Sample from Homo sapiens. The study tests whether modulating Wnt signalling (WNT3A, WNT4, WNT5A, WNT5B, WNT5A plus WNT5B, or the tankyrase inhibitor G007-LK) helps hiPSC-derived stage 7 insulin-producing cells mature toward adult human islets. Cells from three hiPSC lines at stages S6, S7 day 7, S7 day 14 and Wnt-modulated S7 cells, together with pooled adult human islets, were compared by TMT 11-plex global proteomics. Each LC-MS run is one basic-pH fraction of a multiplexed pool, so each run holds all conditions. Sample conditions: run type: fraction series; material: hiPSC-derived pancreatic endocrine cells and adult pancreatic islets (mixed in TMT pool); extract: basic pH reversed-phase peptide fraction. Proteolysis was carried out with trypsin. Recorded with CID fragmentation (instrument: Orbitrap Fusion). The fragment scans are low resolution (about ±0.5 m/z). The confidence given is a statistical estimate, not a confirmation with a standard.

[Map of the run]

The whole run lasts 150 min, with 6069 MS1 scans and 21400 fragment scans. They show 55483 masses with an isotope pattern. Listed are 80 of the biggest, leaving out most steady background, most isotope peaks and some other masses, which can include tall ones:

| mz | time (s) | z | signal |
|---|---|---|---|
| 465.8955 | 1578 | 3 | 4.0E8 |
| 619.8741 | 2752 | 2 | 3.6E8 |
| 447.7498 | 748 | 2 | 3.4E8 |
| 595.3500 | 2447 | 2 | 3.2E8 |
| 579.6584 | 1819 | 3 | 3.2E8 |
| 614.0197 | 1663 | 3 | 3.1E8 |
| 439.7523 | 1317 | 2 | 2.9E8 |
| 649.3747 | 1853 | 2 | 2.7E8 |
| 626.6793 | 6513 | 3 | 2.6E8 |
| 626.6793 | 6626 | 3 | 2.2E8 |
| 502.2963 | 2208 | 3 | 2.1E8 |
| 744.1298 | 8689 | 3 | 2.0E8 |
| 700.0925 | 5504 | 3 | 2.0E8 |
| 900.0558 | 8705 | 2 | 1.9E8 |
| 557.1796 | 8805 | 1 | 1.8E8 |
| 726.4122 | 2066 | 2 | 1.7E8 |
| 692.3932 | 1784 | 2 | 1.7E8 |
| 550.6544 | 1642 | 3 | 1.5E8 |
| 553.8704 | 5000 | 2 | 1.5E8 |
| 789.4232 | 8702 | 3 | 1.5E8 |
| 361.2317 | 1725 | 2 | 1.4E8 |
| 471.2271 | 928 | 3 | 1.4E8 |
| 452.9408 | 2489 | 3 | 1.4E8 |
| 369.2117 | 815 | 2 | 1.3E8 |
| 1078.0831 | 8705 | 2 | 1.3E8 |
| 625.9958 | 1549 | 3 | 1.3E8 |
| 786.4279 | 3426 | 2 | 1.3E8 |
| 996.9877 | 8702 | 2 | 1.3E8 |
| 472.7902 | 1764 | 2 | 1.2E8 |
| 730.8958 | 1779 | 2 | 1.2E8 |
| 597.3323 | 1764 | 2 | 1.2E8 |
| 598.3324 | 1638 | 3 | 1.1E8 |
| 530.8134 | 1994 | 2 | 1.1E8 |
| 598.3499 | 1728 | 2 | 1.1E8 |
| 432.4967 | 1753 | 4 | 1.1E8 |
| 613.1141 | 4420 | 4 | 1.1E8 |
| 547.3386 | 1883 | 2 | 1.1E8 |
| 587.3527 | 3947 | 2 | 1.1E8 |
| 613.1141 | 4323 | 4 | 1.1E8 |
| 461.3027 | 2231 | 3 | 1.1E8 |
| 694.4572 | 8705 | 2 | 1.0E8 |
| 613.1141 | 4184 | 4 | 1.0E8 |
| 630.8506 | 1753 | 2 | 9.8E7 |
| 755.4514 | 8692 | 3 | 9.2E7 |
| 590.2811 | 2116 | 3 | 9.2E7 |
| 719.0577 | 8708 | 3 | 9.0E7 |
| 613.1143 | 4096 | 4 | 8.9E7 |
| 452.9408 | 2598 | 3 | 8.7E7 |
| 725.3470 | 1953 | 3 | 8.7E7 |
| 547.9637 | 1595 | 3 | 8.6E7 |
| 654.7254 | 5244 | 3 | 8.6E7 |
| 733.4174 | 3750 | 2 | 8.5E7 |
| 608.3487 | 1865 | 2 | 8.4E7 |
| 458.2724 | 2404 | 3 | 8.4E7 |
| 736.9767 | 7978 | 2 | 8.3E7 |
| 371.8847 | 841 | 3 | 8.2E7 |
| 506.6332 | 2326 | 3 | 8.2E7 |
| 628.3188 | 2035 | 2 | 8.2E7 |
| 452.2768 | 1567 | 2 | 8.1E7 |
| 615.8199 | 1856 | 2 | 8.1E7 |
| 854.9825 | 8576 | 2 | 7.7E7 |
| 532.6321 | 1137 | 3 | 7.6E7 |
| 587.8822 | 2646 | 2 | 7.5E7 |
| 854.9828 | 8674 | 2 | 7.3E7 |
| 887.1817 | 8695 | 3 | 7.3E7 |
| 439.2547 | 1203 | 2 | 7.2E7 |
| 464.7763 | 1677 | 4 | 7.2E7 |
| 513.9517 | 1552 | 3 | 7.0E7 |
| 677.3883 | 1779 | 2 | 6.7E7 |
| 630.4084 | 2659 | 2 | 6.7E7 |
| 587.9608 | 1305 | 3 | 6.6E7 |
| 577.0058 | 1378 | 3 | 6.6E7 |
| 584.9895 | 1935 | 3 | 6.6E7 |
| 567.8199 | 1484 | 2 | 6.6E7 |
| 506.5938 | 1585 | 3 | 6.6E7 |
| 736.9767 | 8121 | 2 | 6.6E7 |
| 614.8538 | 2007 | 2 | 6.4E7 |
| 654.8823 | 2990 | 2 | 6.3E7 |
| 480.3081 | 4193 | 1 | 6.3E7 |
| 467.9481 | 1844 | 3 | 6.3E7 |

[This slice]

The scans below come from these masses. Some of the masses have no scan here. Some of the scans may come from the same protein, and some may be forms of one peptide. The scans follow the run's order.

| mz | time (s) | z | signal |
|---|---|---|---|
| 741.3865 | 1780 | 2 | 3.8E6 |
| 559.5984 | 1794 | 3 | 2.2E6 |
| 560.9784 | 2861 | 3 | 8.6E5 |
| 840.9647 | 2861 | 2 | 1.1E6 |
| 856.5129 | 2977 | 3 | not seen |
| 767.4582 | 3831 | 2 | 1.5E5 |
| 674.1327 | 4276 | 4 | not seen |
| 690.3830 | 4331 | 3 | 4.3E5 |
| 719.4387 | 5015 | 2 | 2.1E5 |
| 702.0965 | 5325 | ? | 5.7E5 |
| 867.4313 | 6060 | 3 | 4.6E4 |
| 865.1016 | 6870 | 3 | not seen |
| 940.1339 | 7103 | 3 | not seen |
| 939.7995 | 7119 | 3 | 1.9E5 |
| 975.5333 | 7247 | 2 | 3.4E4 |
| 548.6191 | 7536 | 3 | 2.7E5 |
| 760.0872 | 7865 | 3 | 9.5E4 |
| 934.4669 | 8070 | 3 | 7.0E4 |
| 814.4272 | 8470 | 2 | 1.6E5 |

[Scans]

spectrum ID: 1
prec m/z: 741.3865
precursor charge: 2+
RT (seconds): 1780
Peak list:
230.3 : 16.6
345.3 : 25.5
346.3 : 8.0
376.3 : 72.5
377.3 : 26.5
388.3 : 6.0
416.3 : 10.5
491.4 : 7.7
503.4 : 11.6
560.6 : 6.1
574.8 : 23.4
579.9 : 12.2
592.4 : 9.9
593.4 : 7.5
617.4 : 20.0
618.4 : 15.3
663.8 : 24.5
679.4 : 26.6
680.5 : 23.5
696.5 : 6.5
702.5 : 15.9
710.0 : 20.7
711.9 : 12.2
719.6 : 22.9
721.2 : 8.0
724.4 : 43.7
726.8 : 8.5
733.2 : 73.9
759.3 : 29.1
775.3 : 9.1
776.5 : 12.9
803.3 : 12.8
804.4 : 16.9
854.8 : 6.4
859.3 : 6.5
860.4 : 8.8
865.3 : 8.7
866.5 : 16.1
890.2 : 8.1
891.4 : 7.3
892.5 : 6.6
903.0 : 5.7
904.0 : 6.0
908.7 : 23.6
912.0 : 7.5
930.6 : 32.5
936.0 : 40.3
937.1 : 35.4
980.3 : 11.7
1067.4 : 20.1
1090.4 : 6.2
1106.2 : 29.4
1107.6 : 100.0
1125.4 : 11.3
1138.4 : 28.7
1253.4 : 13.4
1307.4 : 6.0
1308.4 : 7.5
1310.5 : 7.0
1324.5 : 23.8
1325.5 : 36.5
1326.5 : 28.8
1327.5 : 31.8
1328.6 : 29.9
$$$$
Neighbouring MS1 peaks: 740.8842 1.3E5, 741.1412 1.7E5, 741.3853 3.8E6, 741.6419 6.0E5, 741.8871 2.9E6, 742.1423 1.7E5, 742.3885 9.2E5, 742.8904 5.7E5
Annotation: 376.3: y1; 491.4: y2; 592.4: y3; 679.4: y4; 865.3: y5; 345.3: b1; 416.3: b2; 503.4: b3; 617.4: b4; 803.3: b5; 890.2: b6; 388.3: a2; 377.3: y1 isotope
ID: (+229.16)-DASNWSTDK(+229.16)
Certainty: very high, 99%

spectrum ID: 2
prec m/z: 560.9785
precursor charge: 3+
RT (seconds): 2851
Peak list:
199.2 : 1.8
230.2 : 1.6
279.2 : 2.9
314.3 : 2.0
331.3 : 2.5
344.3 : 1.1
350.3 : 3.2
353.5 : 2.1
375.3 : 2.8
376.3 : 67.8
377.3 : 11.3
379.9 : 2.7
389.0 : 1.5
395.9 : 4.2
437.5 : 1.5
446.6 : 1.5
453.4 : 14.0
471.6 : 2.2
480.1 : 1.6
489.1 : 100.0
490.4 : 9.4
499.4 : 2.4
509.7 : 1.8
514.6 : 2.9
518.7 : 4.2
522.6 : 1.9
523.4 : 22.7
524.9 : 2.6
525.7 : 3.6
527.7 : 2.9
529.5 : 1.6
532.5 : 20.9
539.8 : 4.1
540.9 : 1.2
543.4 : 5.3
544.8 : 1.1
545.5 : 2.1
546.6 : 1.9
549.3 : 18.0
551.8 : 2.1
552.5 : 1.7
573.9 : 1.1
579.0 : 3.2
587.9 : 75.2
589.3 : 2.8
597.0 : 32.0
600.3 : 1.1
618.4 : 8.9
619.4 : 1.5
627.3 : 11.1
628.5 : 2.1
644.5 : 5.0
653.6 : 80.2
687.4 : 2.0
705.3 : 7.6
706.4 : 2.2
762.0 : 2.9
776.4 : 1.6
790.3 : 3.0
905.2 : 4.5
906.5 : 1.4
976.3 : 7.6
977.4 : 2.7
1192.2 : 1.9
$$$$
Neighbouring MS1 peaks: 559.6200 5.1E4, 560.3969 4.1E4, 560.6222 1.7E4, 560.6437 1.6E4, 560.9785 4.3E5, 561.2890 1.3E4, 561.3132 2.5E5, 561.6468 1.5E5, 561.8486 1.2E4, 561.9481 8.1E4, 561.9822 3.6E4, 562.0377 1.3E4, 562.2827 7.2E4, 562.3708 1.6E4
Annotation: 376.3: y1; 489.1: y2; 618.4: y3; 705.3: y4; 776.4: y5; 527.7: y7^2+; 499.4: b3; 790.3: b5; 395.9: b5^2+; 905.2: b6; 453.4: b6^2+; 976.3: b7; 532.5: b8^2+; 597.0: b9^2+; 653.6: b10^2+; 518.7: y7-18^2+; 523.4: b8-18^2+; 587.9: b9-18^2+; 627.3: b4 or y9^2+; 377.3: y1 isotope; 619.4: y3 isotope; 706.4: y4 isotope; 977.4: b7 isotope
ID: (+229.16)-TPAQYDASELK(+229.16)
Certainty: very high, 99%

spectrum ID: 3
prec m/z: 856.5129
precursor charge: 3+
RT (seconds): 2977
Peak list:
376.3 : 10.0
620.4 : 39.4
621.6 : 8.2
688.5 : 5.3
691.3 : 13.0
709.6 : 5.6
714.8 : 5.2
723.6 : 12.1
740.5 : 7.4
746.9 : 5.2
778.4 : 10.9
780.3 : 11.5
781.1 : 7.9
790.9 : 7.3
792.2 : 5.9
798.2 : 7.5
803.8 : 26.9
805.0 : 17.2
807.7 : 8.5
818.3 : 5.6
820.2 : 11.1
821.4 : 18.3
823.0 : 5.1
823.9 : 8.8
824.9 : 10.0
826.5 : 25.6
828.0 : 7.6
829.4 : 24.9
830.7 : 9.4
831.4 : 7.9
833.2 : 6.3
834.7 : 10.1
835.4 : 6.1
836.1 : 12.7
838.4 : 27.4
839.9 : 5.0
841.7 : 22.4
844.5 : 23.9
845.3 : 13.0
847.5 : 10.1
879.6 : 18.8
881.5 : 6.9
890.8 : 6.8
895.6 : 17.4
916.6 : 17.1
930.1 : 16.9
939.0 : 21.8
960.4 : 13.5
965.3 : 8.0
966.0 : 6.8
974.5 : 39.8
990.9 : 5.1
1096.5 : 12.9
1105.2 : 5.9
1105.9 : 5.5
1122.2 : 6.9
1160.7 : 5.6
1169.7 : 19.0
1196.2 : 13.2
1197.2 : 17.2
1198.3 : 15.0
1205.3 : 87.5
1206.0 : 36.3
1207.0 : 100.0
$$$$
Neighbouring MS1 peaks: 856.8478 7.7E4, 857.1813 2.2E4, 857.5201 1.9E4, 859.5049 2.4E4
Annotation: 376.3: y1; 620.4: y3; 691.3: y4; 778.4: y5; 879.6: y6; 790.9: y10^2+; 826.5: y11^2+; 688.5: b2; 916.6: b4; 723.6: b7^2+; 895.6: b10^2+; 939.0: b11^2+; 974.5: b12^2+; 1096.5: b14^2+; 836.1: b9-18^2+; 930.1: b11-18^2+
ID: (+229.16)-TK(+229.16)VEATK(+229.16)NETSAPFK(+229.16)
Certainty: very high, 99%

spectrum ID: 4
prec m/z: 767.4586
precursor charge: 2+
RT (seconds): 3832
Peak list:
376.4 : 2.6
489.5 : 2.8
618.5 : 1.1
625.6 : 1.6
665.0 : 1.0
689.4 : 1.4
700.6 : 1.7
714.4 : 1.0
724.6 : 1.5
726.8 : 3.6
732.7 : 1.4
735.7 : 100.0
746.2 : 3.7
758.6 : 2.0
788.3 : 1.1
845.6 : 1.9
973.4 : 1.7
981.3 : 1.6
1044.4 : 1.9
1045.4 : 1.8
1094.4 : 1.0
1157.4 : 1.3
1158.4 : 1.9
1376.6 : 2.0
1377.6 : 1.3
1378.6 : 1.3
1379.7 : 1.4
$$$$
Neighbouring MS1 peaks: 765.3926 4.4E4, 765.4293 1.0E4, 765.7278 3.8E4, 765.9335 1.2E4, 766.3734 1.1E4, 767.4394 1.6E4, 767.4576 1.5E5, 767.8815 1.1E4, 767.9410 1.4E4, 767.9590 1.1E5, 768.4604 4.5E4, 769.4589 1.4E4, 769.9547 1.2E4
Annotation: 489.5: y2; 746.2: y4; 788.3: b5
ID: (+229.16)-M(+15.99)LAQVQELK(+229.16)
Certainty: high, 90%

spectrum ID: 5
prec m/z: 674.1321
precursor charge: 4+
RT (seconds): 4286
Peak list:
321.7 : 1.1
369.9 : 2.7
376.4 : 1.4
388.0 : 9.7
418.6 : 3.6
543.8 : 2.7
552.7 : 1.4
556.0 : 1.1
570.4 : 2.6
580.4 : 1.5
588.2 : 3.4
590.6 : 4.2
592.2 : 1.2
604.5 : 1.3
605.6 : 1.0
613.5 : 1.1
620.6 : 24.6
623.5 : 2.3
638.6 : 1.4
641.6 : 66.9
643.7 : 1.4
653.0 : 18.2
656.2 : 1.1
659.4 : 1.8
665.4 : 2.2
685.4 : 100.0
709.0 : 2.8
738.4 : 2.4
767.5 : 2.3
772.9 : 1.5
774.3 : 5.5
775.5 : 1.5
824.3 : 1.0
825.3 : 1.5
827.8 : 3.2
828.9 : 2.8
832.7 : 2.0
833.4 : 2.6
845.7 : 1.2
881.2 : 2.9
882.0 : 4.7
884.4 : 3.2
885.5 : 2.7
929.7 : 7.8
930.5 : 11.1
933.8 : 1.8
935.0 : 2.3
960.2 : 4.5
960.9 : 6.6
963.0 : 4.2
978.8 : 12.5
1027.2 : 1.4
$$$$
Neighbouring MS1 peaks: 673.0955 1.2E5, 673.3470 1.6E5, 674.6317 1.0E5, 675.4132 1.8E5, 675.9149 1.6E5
Annotation: 774.3: y7; 388.0: y7^2+; 930.5: y18^2+; 620.6: y18^3+; 978.8: y19^2+; 653.0: y19^3+; 685.4: y20^3+; 570.4: b4; 641.6: b5; 738.4: b6; 775.5: y7 isotope
ID: (+229.16)-APTAAPPPPPPSRPSVAVPPPPPNR
Certainty: high, 90%

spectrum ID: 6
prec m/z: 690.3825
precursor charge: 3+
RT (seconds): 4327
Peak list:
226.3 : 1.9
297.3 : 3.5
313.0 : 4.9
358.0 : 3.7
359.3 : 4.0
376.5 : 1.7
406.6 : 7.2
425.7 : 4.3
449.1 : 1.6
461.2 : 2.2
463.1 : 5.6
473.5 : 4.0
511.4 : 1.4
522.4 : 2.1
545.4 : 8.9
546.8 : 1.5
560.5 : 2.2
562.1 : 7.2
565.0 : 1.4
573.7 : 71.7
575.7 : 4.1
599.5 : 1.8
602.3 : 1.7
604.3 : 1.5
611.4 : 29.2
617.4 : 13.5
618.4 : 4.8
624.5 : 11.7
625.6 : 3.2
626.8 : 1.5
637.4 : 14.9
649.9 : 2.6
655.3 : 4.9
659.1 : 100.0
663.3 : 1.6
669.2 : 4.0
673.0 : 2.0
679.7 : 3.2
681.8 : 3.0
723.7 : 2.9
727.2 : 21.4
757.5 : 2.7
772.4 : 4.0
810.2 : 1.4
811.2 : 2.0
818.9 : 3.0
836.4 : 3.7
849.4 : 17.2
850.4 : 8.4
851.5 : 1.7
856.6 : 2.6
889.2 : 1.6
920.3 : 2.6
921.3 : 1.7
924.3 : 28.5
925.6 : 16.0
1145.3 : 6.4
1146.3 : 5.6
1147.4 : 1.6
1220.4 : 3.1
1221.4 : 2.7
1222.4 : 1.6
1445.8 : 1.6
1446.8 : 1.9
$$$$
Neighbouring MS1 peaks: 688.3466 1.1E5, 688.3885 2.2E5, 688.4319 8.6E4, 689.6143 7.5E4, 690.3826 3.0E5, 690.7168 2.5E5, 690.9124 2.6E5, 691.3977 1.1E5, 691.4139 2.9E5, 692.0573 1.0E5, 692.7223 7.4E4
Annotation: 359.3: y3; 624.5: y6; 849.4: y8; 920.3: y9; 573.7: y11^2+; 727.2: y14^2+; 617.4: b5; 924.3: b8; 1220.4: b11; 659.1: b12^2+; 1445.8: b13; 618.4: b5 isotope; 625.6: y6 isotope; 850.4: y8 isotope; 921.3: y9 isotope; 1221.4: b11 isotope
ID: (+229.16)-ASASAPPLPQAPQPPAPSR
Certainty: high, 90%

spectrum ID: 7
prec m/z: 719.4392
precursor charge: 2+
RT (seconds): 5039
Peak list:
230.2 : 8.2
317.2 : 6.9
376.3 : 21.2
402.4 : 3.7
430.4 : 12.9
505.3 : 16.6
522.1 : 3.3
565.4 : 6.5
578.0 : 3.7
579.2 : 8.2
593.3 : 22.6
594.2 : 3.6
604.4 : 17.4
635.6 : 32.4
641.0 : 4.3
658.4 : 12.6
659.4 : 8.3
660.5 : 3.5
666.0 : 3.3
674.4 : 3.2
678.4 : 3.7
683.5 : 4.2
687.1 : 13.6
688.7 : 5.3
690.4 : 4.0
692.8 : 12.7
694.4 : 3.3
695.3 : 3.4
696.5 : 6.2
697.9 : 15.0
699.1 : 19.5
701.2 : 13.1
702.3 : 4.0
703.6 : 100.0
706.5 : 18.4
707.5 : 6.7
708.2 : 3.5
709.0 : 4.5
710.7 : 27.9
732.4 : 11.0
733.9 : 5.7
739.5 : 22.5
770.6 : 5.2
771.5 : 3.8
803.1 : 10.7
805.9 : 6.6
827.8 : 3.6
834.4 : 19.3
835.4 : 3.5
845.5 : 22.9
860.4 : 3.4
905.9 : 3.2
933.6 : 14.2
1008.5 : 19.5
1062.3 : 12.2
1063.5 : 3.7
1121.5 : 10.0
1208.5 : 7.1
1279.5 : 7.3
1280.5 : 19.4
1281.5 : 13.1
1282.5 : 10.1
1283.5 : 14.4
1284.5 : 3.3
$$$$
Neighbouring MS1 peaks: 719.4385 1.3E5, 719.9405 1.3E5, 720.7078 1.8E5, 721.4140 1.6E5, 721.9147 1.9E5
Annotation: 376.3: y1; 505.3: y2; 604.4: y3; 732.4: y4; 845.5: y5; 1008.5: y6; 1121.5: y7; 317.2: b1; 430.4: b2; 593.3: b3; 706.5: b4; 834.4: b5; 933.6: b6; 402.4: a2; 565.4: a3; 678.4: a4; 710.7: prec-18^2+; 594.2: b3 isotope; 707.5: b4 isotope; 835.4: b5 isotope
ID: (+229.16)-SLYLQVEK(+229.16)
Certainty: very high, 99%

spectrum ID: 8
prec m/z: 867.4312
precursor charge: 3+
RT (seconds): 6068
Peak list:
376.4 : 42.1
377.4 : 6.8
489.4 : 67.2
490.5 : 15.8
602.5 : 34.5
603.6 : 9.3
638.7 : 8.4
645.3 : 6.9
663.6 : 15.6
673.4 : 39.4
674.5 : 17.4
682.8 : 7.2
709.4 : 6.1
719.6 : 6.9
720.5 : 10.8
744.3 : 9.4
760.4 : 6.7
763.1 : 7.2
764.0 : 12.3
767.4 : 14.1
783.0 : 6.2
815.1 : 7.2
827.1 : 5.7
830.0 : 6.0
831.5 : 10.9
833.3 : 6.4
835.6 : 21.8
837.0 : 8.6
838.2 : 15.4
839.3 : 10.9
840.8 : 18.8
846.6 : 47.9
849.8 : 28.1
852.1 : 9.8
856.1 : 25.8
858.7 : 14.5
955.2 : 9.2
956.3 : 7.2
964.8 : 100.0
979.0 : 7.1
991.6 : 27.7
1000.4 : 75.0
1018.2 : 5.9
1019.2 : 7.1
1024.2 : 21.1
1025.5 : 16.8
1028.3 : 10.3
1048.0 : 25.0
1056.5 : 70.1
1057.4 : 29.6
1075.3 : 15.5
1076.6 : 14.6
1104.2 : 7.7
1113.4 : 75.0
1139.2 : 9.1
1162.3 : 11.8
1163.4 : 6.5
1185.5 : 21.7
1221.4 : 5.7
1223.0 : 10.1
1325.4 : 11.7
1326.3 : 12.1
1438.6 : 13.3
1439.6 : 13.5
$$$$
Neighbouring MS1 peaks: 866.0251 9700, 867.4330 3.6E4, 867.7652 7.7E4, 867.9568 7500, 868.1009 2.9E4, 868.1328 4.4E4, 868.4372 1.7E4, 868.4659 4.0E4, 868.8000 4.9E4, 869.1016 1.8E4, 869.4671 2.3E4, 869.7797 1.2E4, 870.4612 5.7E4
Annotation: 376.4: y1; 489.4: y2; 602.5: y3; 673.4: y4; 744.3: y5; 858.7: y6; 638.7: y10^2+; 709.4: b4; 838.2: b5; 1325.4: b10; 663.6: b10^2+; 1438.6: b11; 763.1: b12^2+; 964.8: b16^2+; 1056.5: b18^2+; 1113.4: b19^2+; 783.0: b13-18^2+; 1104.2: b19-18^2+; 1000.4: b17^2+ or y7-18; 377.4: y1 isotope; 490.5: y2 isotope; 603.6: y3 isotope; 674.5: y4 isotope; 1326.3: b10 isotope; 1439.6: b11 isotope
ID: (+229.16)-C(+57.02)M(+15.99)ATESVDGELSGC(+57.02)NAAILK(+229.16)
Certainty: very high, 99%

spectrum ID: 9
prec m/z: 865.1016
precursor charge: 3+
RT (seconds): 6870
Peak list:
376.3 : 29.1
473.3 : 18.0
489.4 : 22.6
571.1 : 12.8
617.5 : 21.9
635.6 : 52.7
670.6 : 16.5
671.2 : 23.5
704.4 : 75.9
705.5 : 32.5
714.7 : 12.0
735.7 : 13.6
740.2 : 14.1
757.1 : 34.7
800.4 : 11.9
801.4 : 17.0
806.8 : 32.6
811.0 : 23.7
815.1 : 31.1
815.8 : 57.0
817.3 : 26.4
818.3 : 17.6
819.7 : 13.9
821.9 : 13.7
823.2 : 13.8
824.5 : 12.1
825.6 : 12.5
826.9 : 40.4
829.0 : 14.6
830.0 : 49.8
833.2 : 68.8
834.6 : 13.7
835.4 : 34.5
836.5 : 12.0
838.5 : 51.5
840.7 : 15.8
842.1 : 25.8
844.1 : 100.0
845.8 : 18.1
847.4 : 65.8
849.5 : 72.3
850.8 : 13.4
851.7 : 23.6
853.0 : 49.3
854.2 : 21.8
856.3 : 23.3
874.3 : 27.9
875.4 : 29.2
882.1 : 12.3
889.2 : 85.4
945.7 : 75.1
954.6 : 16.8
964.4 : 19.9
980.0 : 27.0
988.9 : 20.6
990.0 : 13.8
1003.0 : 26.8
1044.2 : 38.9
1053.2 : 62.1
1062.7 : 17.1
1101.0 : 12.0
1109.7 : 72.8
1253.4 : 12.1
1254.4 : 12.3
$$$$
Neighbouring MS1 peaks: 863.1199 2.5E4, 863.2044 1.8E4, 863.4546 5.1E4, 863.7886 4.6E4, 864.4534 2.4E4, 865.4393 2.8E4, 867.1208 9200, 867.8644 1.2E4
Annotation: 376.3: y1; 489.4: y2; 617.5: y3; 704.4: y4; 817.3: y5; 874.3: b5; 635.6: b8^2+; 671.2: b9^2+; 714.7: b10^2+; 815.8: b12^2+; 889.2: b13^2+; 945.7: b14^2+; 988.9: b15^2+; 1053.2: b16^2+; 1109.7: b17^2+; 800.4: y5-17; 980.0: b15-18^2+; 705.5: y4 isotope; 818.3: y5 isotope
ID: (+229.16)-NQTWDEHEASSDFISQLK(+229.16)
Certainty: very high, 99%

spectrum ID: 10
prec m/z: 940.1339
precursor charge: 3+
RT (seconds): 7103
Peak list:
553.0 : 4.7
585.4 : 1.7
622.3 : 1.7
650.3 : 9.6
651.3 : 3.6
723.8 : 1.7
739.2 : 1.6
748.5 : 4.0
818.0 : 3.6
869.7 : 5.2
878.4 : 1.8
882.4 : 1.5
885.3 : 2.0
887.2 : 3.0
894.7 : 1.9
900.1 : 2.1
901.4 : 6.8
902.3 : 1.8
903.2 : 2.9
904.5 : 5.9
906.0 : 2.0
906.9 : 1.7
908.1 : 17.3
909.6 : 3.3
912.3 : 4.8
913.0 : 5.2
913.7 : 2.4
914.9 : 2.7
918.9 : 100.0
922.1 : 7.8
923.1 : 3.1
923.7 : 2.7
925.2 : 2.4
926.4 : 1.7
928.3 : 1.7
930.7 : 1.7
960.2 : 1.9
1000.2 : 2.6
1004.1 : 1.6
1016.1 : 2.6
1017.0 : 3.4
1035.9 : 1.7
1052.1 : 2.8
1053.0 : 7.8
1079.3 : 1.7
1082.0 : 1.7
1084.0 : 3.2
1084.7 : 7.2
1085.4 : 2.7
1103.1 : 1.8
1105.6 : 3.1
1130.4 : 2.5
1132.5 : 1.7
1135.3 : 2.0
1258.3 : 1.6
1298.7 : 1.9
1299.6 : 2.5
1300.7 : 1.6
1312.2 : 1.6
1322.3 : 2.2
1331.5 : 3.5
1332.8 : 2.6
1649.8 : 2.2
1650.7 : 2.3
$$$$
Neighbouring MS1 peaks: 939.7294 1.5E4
Annotation: 904.5: y5; 1084.7: y16^2+; 650.3: b4; 1649.8: b13; 1322.3: b19^2+; 651.3: b4 isotope; 1650.7: b13 isotope
ID: (+229.16)-SGFEPPGDIEFEDYTQPM(+15.99)K(+229.16)R via the M+1 peak
Certainty: moderate, 65%
Competing matches: (+229.16)-SGFEPPGDIEFEDYTQP(+15.99)MK(+229.16)R via the M+1 peak [very low, 5%]

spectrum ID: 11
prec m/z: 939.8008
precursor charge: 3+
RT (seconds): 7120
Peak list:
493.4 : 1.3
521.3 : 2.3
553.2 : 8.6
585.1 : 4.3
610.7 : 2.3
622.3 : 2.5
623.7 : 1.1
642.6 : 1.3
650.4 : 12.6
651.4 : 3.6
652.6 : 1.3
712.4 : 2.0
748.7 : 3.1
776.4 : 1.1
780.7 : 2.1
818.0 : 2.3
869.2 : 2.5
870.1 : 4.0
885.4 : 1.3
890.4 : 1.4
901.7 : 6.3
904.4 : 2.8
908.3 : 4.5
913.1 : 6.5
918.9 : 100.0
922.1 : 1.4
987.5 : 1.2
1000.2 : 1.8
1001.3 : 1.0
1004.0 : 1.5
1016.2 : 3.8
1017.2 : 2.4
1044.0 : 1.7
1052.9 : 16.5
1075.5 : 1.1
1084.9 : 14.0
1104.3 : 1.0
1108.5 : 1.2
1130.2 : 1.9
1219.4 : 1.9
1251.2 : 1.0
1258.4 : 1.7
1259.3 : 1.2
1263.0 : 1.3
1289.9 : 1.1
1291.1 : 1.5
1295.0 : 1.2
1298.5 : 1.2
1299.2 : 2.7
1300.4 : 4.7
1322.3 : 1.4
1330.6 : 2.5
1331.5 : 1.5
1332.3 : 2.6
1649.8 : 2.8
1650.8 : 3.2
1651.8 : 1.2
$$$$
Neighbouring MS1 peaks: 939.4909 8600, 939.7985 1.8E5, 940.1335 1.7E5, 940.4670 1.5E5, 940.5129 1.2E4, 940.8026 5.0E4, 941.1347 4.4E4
Annotation: 904.4: y5; 585.1: y7^2+; 780.7: y10^2+; 1084.9: y16^2+; 521.3: b3; 650.4: b4; 1649.8: b13; 622.3: a4; 651.4: b4 isotope; 1650.8: b13 isotope
ID: (+229.16)-SGFEPPGDIEFEDYTQPM(+15.99)K(+229.16)R
Certainty: very high, 99%

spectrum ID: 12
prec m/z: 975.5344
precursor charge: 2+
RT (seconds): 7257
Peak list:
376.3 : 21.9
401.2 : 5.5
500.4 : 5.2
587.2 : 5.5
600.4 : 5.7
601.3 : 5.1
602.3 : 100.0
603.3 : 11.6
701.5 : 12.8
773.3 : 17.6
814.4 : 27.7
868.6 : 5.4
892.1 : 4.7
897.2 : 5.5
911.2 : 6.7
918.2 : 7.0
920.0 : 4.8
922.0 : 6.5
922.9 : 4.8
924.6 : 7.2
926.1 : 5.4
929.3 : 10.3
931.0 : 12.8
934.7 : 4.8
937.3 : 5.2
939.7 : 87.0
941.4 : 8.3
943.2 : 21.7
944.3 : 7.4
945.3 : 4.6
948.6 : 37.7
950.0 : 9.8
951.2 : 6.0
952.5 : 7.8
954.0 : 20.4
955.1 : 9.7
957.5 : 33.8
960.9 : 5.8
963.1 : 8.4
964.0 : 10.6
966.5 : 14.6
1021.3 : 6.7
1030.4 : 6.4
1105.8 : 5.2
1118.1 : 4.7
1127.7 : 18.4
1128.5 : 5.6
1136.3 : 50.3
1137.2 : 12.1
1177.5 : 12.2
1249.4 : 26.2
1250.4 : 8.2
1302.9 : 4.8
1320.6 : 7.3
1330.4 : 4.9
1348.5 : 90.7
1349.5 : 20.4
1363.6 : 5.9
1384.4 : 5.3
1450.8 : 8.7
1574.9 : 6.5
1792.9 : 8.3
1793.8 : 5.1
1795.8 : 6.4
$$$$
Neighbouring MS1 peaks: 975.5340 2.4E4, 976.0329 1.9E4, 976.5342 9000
Annotation: 376.3: y1; 602.3: y3; 701.5: y4; 814.4: y5; 929.3: y6; 1030.4: y7; 1177.5: y8; 1363.6: y10; 1450.8: y11; 401.2: b2; 500.4: b3; 587.2: b4; 773.3: b6; 1021.3: b8; 1136.3: b9; 1249.4: b10; 1348.5: b11; 1574.9: b13; 1330.4: b11-18; 1320.6: a11; 966.5: prec-18^2+; 603.3: y3 isotope; 1137.2: b9 isotope; 1250.4: b10 isotope; 1349.5: b11 isotope
ID: (+229.16)-GNVSGEFTDLVPEK(+229.16)
Certainty: very high, 99%

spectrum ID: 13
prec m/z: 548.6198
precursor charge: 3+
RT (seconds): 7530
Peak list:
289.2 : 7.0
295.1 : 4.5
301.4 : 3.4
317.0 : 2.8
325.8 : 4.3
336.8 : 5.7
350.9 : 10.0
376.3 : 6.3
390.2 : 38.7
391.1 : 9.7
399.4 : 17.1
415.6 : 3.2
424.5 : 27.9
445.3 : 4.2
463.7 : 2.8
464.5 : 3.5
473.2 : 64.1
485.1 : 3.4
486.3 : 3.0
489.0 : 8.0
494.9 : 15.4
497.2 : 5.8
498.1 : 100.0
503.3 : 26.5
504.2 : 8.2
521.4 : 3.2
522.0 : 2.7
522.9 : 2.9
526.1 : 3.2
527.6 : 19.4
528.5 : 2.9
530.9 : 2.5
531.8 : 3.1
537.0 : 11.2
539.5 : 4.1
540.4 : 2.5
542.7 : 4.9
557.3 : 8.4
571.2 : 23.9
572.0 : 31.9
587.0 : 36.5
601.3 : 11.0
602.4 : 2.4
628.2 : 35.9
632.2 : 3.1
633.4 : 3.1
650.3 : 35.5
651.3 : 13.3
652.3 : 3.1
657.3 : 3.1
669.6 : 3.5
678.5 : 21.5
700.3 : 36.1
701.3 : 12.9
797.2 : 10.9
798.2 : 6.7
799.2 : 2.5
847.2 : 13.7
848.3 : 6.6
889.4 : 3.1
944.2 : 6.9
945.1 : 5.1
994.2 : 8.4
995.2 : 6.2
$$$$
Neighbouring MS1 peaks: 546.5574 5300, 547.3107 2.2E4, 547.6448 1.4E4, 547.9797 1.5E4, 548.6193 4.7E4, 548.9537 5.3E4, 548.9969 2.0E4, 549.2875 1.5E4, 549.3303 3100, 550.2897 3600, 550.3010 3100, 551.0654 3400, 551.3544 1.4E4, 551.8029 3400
Annotation: 289.2: y2; 390.2: y3; 503.3: y4; 650.3: y5; 325.8: y5^2+; 797.2: y6; 399.4: y6^2+; 473.2: y7^2+; 601.3: b3; 700.3: b4; 847.2: b5; 424.5: b5^2+; 994.2: b6; 498.1: b6^2+; 628.2: b8^2+; 678.5: b9^2+; 391.1: y3 isotope; 504.2: y4 isotope; 602.4: b3 isotope; 651.3: y5 isotope; 701.3: b4 isotope; 798.2: y6 isotope; 848.3: b5 isotope; 995.2: b6 isotope
ID: (+229.16)-QQDVFM(+15.99)FLTNR
Certainty: very high, 99%

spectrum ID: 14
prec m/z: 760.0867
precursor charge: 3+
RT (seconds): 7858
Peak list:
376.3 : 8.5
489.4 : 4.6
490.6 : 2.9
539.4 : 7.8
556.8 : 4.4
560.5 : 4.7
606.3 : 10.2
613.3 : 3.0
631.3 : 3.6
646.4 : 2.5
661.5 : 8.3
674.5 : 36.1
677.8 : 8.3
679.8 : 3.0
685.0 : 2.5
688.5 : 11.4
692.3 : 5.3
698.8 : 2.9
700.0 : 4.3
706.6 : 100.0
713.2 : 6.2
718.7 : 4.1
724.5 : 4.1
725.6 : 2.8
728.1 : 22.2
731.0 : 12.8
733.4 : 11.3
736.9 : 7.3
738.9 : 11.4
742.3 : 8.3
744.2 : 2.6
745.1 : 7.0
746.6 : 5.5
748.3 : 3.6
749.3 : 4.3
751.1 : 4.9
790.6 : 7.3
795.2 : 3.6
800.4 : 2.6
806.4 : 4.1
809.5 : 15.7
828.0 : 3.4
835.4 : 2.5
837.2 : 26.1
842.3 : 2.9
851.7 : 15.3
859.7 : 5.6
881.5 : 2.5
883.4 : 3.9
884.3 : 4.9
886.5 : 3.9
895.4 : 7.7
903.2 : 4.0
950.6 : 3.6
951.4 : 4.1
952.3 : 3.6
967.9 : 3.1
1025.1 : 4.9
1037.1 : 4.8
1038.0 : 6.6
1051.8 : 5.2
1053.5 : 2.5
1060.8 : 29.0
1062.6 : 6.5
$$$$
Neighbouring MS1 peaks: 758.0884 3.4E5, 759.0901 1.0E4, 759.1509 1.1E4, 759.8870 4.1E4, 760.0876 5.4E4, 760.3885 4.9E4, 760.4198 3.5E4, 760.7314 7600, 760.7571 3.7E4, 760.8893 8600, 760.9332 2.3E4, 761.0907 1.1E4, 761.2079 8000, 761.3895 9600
Annotation: 376.3: y1; 489.4: y2; 560.5: y3; 661.5: y4; 790.6: y5; 837.2: y13^2+; 606.3: b3; 806.4: b5; 688.5: b10^2+; 809.5: b12^2+; 728.1: y11-18^2+
ID: (+229.16)-NFDAERDALNIETAIK(+229.16)
Certainty: very high, 99%

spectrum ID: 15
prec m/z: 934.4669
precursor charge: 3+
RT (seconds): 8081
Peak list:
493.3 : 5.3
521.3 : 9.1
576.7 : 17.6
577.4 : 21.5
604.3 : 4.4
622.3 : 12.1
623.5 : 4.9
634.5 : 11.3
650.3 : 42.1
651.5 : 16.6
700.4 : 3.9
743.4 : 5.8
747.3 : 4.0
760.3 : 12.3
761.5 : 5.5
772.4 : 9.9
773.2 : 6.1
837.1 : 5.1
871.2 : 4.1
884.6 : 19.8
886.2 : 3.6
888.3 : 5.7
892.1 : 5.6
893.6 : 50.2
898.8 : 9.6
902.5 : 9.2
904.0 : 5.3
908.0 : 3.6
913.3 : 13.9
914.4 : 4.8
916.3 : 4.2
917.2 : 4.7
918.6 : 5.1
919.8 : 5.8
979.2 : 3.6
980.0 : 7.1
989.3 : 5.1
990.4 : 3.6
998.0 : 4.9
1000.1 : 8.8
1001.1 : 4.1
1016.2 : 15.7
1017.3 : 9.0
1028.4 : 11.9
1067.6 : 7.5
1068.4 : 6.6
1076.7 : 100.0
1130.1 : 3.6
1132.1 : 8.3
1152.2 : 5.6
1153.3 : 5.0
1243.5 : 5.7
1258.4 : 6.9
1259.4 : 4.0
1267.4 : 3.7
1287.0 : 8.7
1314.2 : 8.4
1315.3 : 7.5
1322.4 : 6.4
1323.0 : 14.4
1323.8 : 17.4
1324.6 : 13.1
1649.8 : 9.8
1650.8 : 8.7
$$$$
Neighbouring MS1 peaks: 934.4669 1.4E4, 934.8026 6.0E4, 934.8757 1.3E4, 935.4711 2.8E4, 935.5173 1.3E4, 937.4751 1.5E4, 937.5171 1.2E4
Against scan 11, this peptide measures about 16.00 Da lighter. The peaks in common include scan 11's b3, b4 and b13. Shifted by that mass, divided by the ion's charge: scan 11's y5 to 888.3, y7^2+ to 576.7, y10^2+ to 772.4, y16^2+ to 1076.7.
Annotation: 760.3: y4; 888.3: y5; 576.7: y7^2+; 772.4: y10^2+; 837.1: y11^2+; 893.6: y12^2+; 1028.4: y15^2+; 1076.7: y16^2+; 521.3: b3; 650.3: b4; 747.3: b5; 1016.2: b8; 1649.8: b13; 1314.2: b19^2+; 743.4: y4-17; 1067.6: y16-18^2+; 1132.1: y17-18^2+; 493.3: a3; 622.3: a4; 634.5: y8^2+ or y13^3+; 651.5: b4 isotope; 761.5: y4 isotope; 1017.3: b8 isotope; 1650.8: b13 isotope
ID: (+229.16)-SGFEPPGDIEFEDYTQPMK(+229.16)R
Certainty: very high, 99%

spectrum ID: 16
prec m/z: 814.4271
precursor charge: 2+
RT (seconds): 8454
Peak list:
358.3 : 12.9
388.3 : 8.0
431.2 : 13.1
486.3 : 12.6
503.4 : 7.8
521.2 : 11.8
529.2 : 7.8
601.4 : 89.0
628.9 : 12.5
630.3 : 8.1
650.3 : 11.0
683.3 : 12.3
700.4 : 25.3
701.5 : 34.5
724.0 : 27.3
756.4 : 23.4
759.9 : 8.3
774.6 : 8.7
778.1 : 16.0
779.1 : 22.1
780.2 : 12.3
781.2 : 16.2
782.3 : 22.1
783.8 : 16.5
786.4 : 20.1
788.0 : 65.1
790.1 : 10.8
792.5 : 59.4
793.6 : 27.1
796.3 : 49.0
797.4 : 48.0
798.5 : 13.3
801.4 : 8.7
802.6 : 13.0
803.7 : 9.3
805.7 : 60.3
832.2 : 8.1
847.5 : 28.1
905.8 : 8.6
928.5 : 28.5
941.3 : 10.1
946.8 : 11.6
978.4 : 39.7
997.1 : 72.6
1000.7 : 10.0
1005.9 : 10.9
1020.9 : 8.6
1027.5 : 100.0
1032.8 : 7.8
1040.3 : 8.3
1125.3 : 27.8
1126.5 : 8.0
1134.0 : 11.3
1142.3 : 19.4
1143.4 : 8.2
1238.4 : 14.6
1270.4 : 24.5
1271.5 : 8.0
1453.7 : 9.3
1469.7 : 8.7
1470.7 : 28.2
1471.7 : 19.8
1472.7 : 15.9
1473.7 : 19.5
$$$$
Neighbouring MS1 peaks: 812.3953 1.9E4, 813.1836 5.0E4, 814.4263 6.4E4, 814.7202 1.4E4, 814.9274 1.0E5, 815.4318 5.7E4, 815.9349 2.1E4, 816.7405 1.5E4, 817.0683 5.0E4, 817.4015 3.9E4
Relative to scan 13, the neutral mass is about 16.00 Da lighter. Recurring here: that scan's b3, b4, b5, y4 and y5. Shifted by that mass: scan 13's b6 to 978.4, y6 to 781.2.
Annotation: 503.4: y4; 650.3: y5; 781.2: y6; 928.5: y7; 1027.5: y8; 358.3: b1; 486.3: b2; 601.4: b3; 700.4: b4; 847.5: b5; 978.4: b6; 1453.7: b10; 683.3: b4-17; 805.7: prec-18^2+
ID: (+229.16)-QQDVFMFLTNR
Certainty: very high, 99%

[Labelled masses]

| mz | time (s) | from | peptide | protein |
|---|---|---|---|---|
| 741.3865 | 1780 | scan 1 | (+229.16)-DASNWSTDK(+229.16) | AHSA1 |
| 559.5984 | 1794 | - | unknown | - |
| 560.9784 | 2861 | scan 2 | (+229.16)-TPAQYDASELK(+229.16) | ANXA2 (or a close relative) |
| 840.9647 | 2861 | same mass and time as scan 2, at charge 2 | (+229.16)-TPAQYDASELK(+229.16) | ANXA2 (or a close relative) |
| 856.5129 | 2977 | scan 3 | (+229.16)-TK(+229.16)VEATK(+229.16)NETSAPFK(+229.16) | EPRS1 |
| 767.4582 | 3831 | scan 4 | (+229.16)-M(+15.99)LAQVQELK(+229.16) | TRIM71 |
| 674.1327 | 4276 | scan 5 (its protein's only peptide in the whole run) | (+229.16)-APTAAPPPPPPSRPSVAVPPPPPNR | WASL (rests on one peptide) |
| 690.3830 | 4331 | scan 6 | (+229.16)-ASASAPPLPQAPQPPAPSR | TRIM71 |
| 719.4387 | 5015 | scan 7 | (+229.16)-SLYLQVEK(+229.16) | TRIM71 |
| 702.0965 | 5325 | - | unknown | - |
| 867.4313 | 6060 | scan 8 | (+229.16)-C(+57.02)M(+15.99)ATESVDGELSGC(+57.02)NAAILK(+229.16) | EHMT2 |
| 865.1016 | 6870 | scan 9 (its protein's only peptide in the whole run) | (+229.16)-NQTWDEHEASSDFISQLK(+229.16) | TNRC18 (rests on one peptide) |
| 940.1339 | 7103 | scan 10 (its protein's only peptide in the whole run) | (+229.16)-SGFEPPGDIEFEDYTQPM(+15.99)K(+229.16)R via the M+1 peak (uncertain) | FNBP1, if the peptide is right (rests on one peptide) |
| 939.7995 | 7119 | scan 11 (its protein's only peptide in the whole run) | (+229.16)-SGFEPPGDIEFEDYTQPM(+15.99)K(+229.16)R | FNBP1 (rests on one peptide) |
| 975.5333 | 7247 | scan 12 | (+229.16)-GNVSGEFTDLVPEK(+229.16) | AHSA1 |
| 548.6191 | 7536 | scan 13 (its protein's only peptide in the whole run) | (+229.16)-QQDVFM(+15.99)FLTNR | PLOD1 (rests on one peptide) |
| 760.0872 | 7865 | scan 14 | (+229.16)-NFDAERDALNIETAIK(+229.16) | ANXA2 (or a close relative) |
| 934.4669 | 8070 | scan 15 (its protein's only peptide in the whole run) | (+229.16)-SGFEPPGDIEFEDYTQPMK(+229.16)R | FNBP1 (rests on one peptide) |
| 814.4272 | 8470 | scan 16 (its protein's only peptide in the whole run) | (+229.16)-QQDVFMFLTNR | PLOD1 (rests on one peptide) |

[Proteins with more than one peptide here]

- Scans 1 and 12: 2 peptides of Activator of 90 kDa heat shock protein ATPase homolog 1 (AHSA1, O95433). These scans cover residues 31-39 and 255-268 of its 338 residues.
- Scans 2 and 14: 2 peptides of Annexin A2 (ANXA2, P07355). These scans cover residues 32-47 and 105-115 of its 339 residues. Each could also come from a close relative.
- Scans 4, 6 and 7: 3 peptides of E3 ubiquitin-protein ligase TRIM71 (TRIM71, Q2Q1W2). These scans cover residues 160-178, 396-403 and 437-445 of its 868 residues.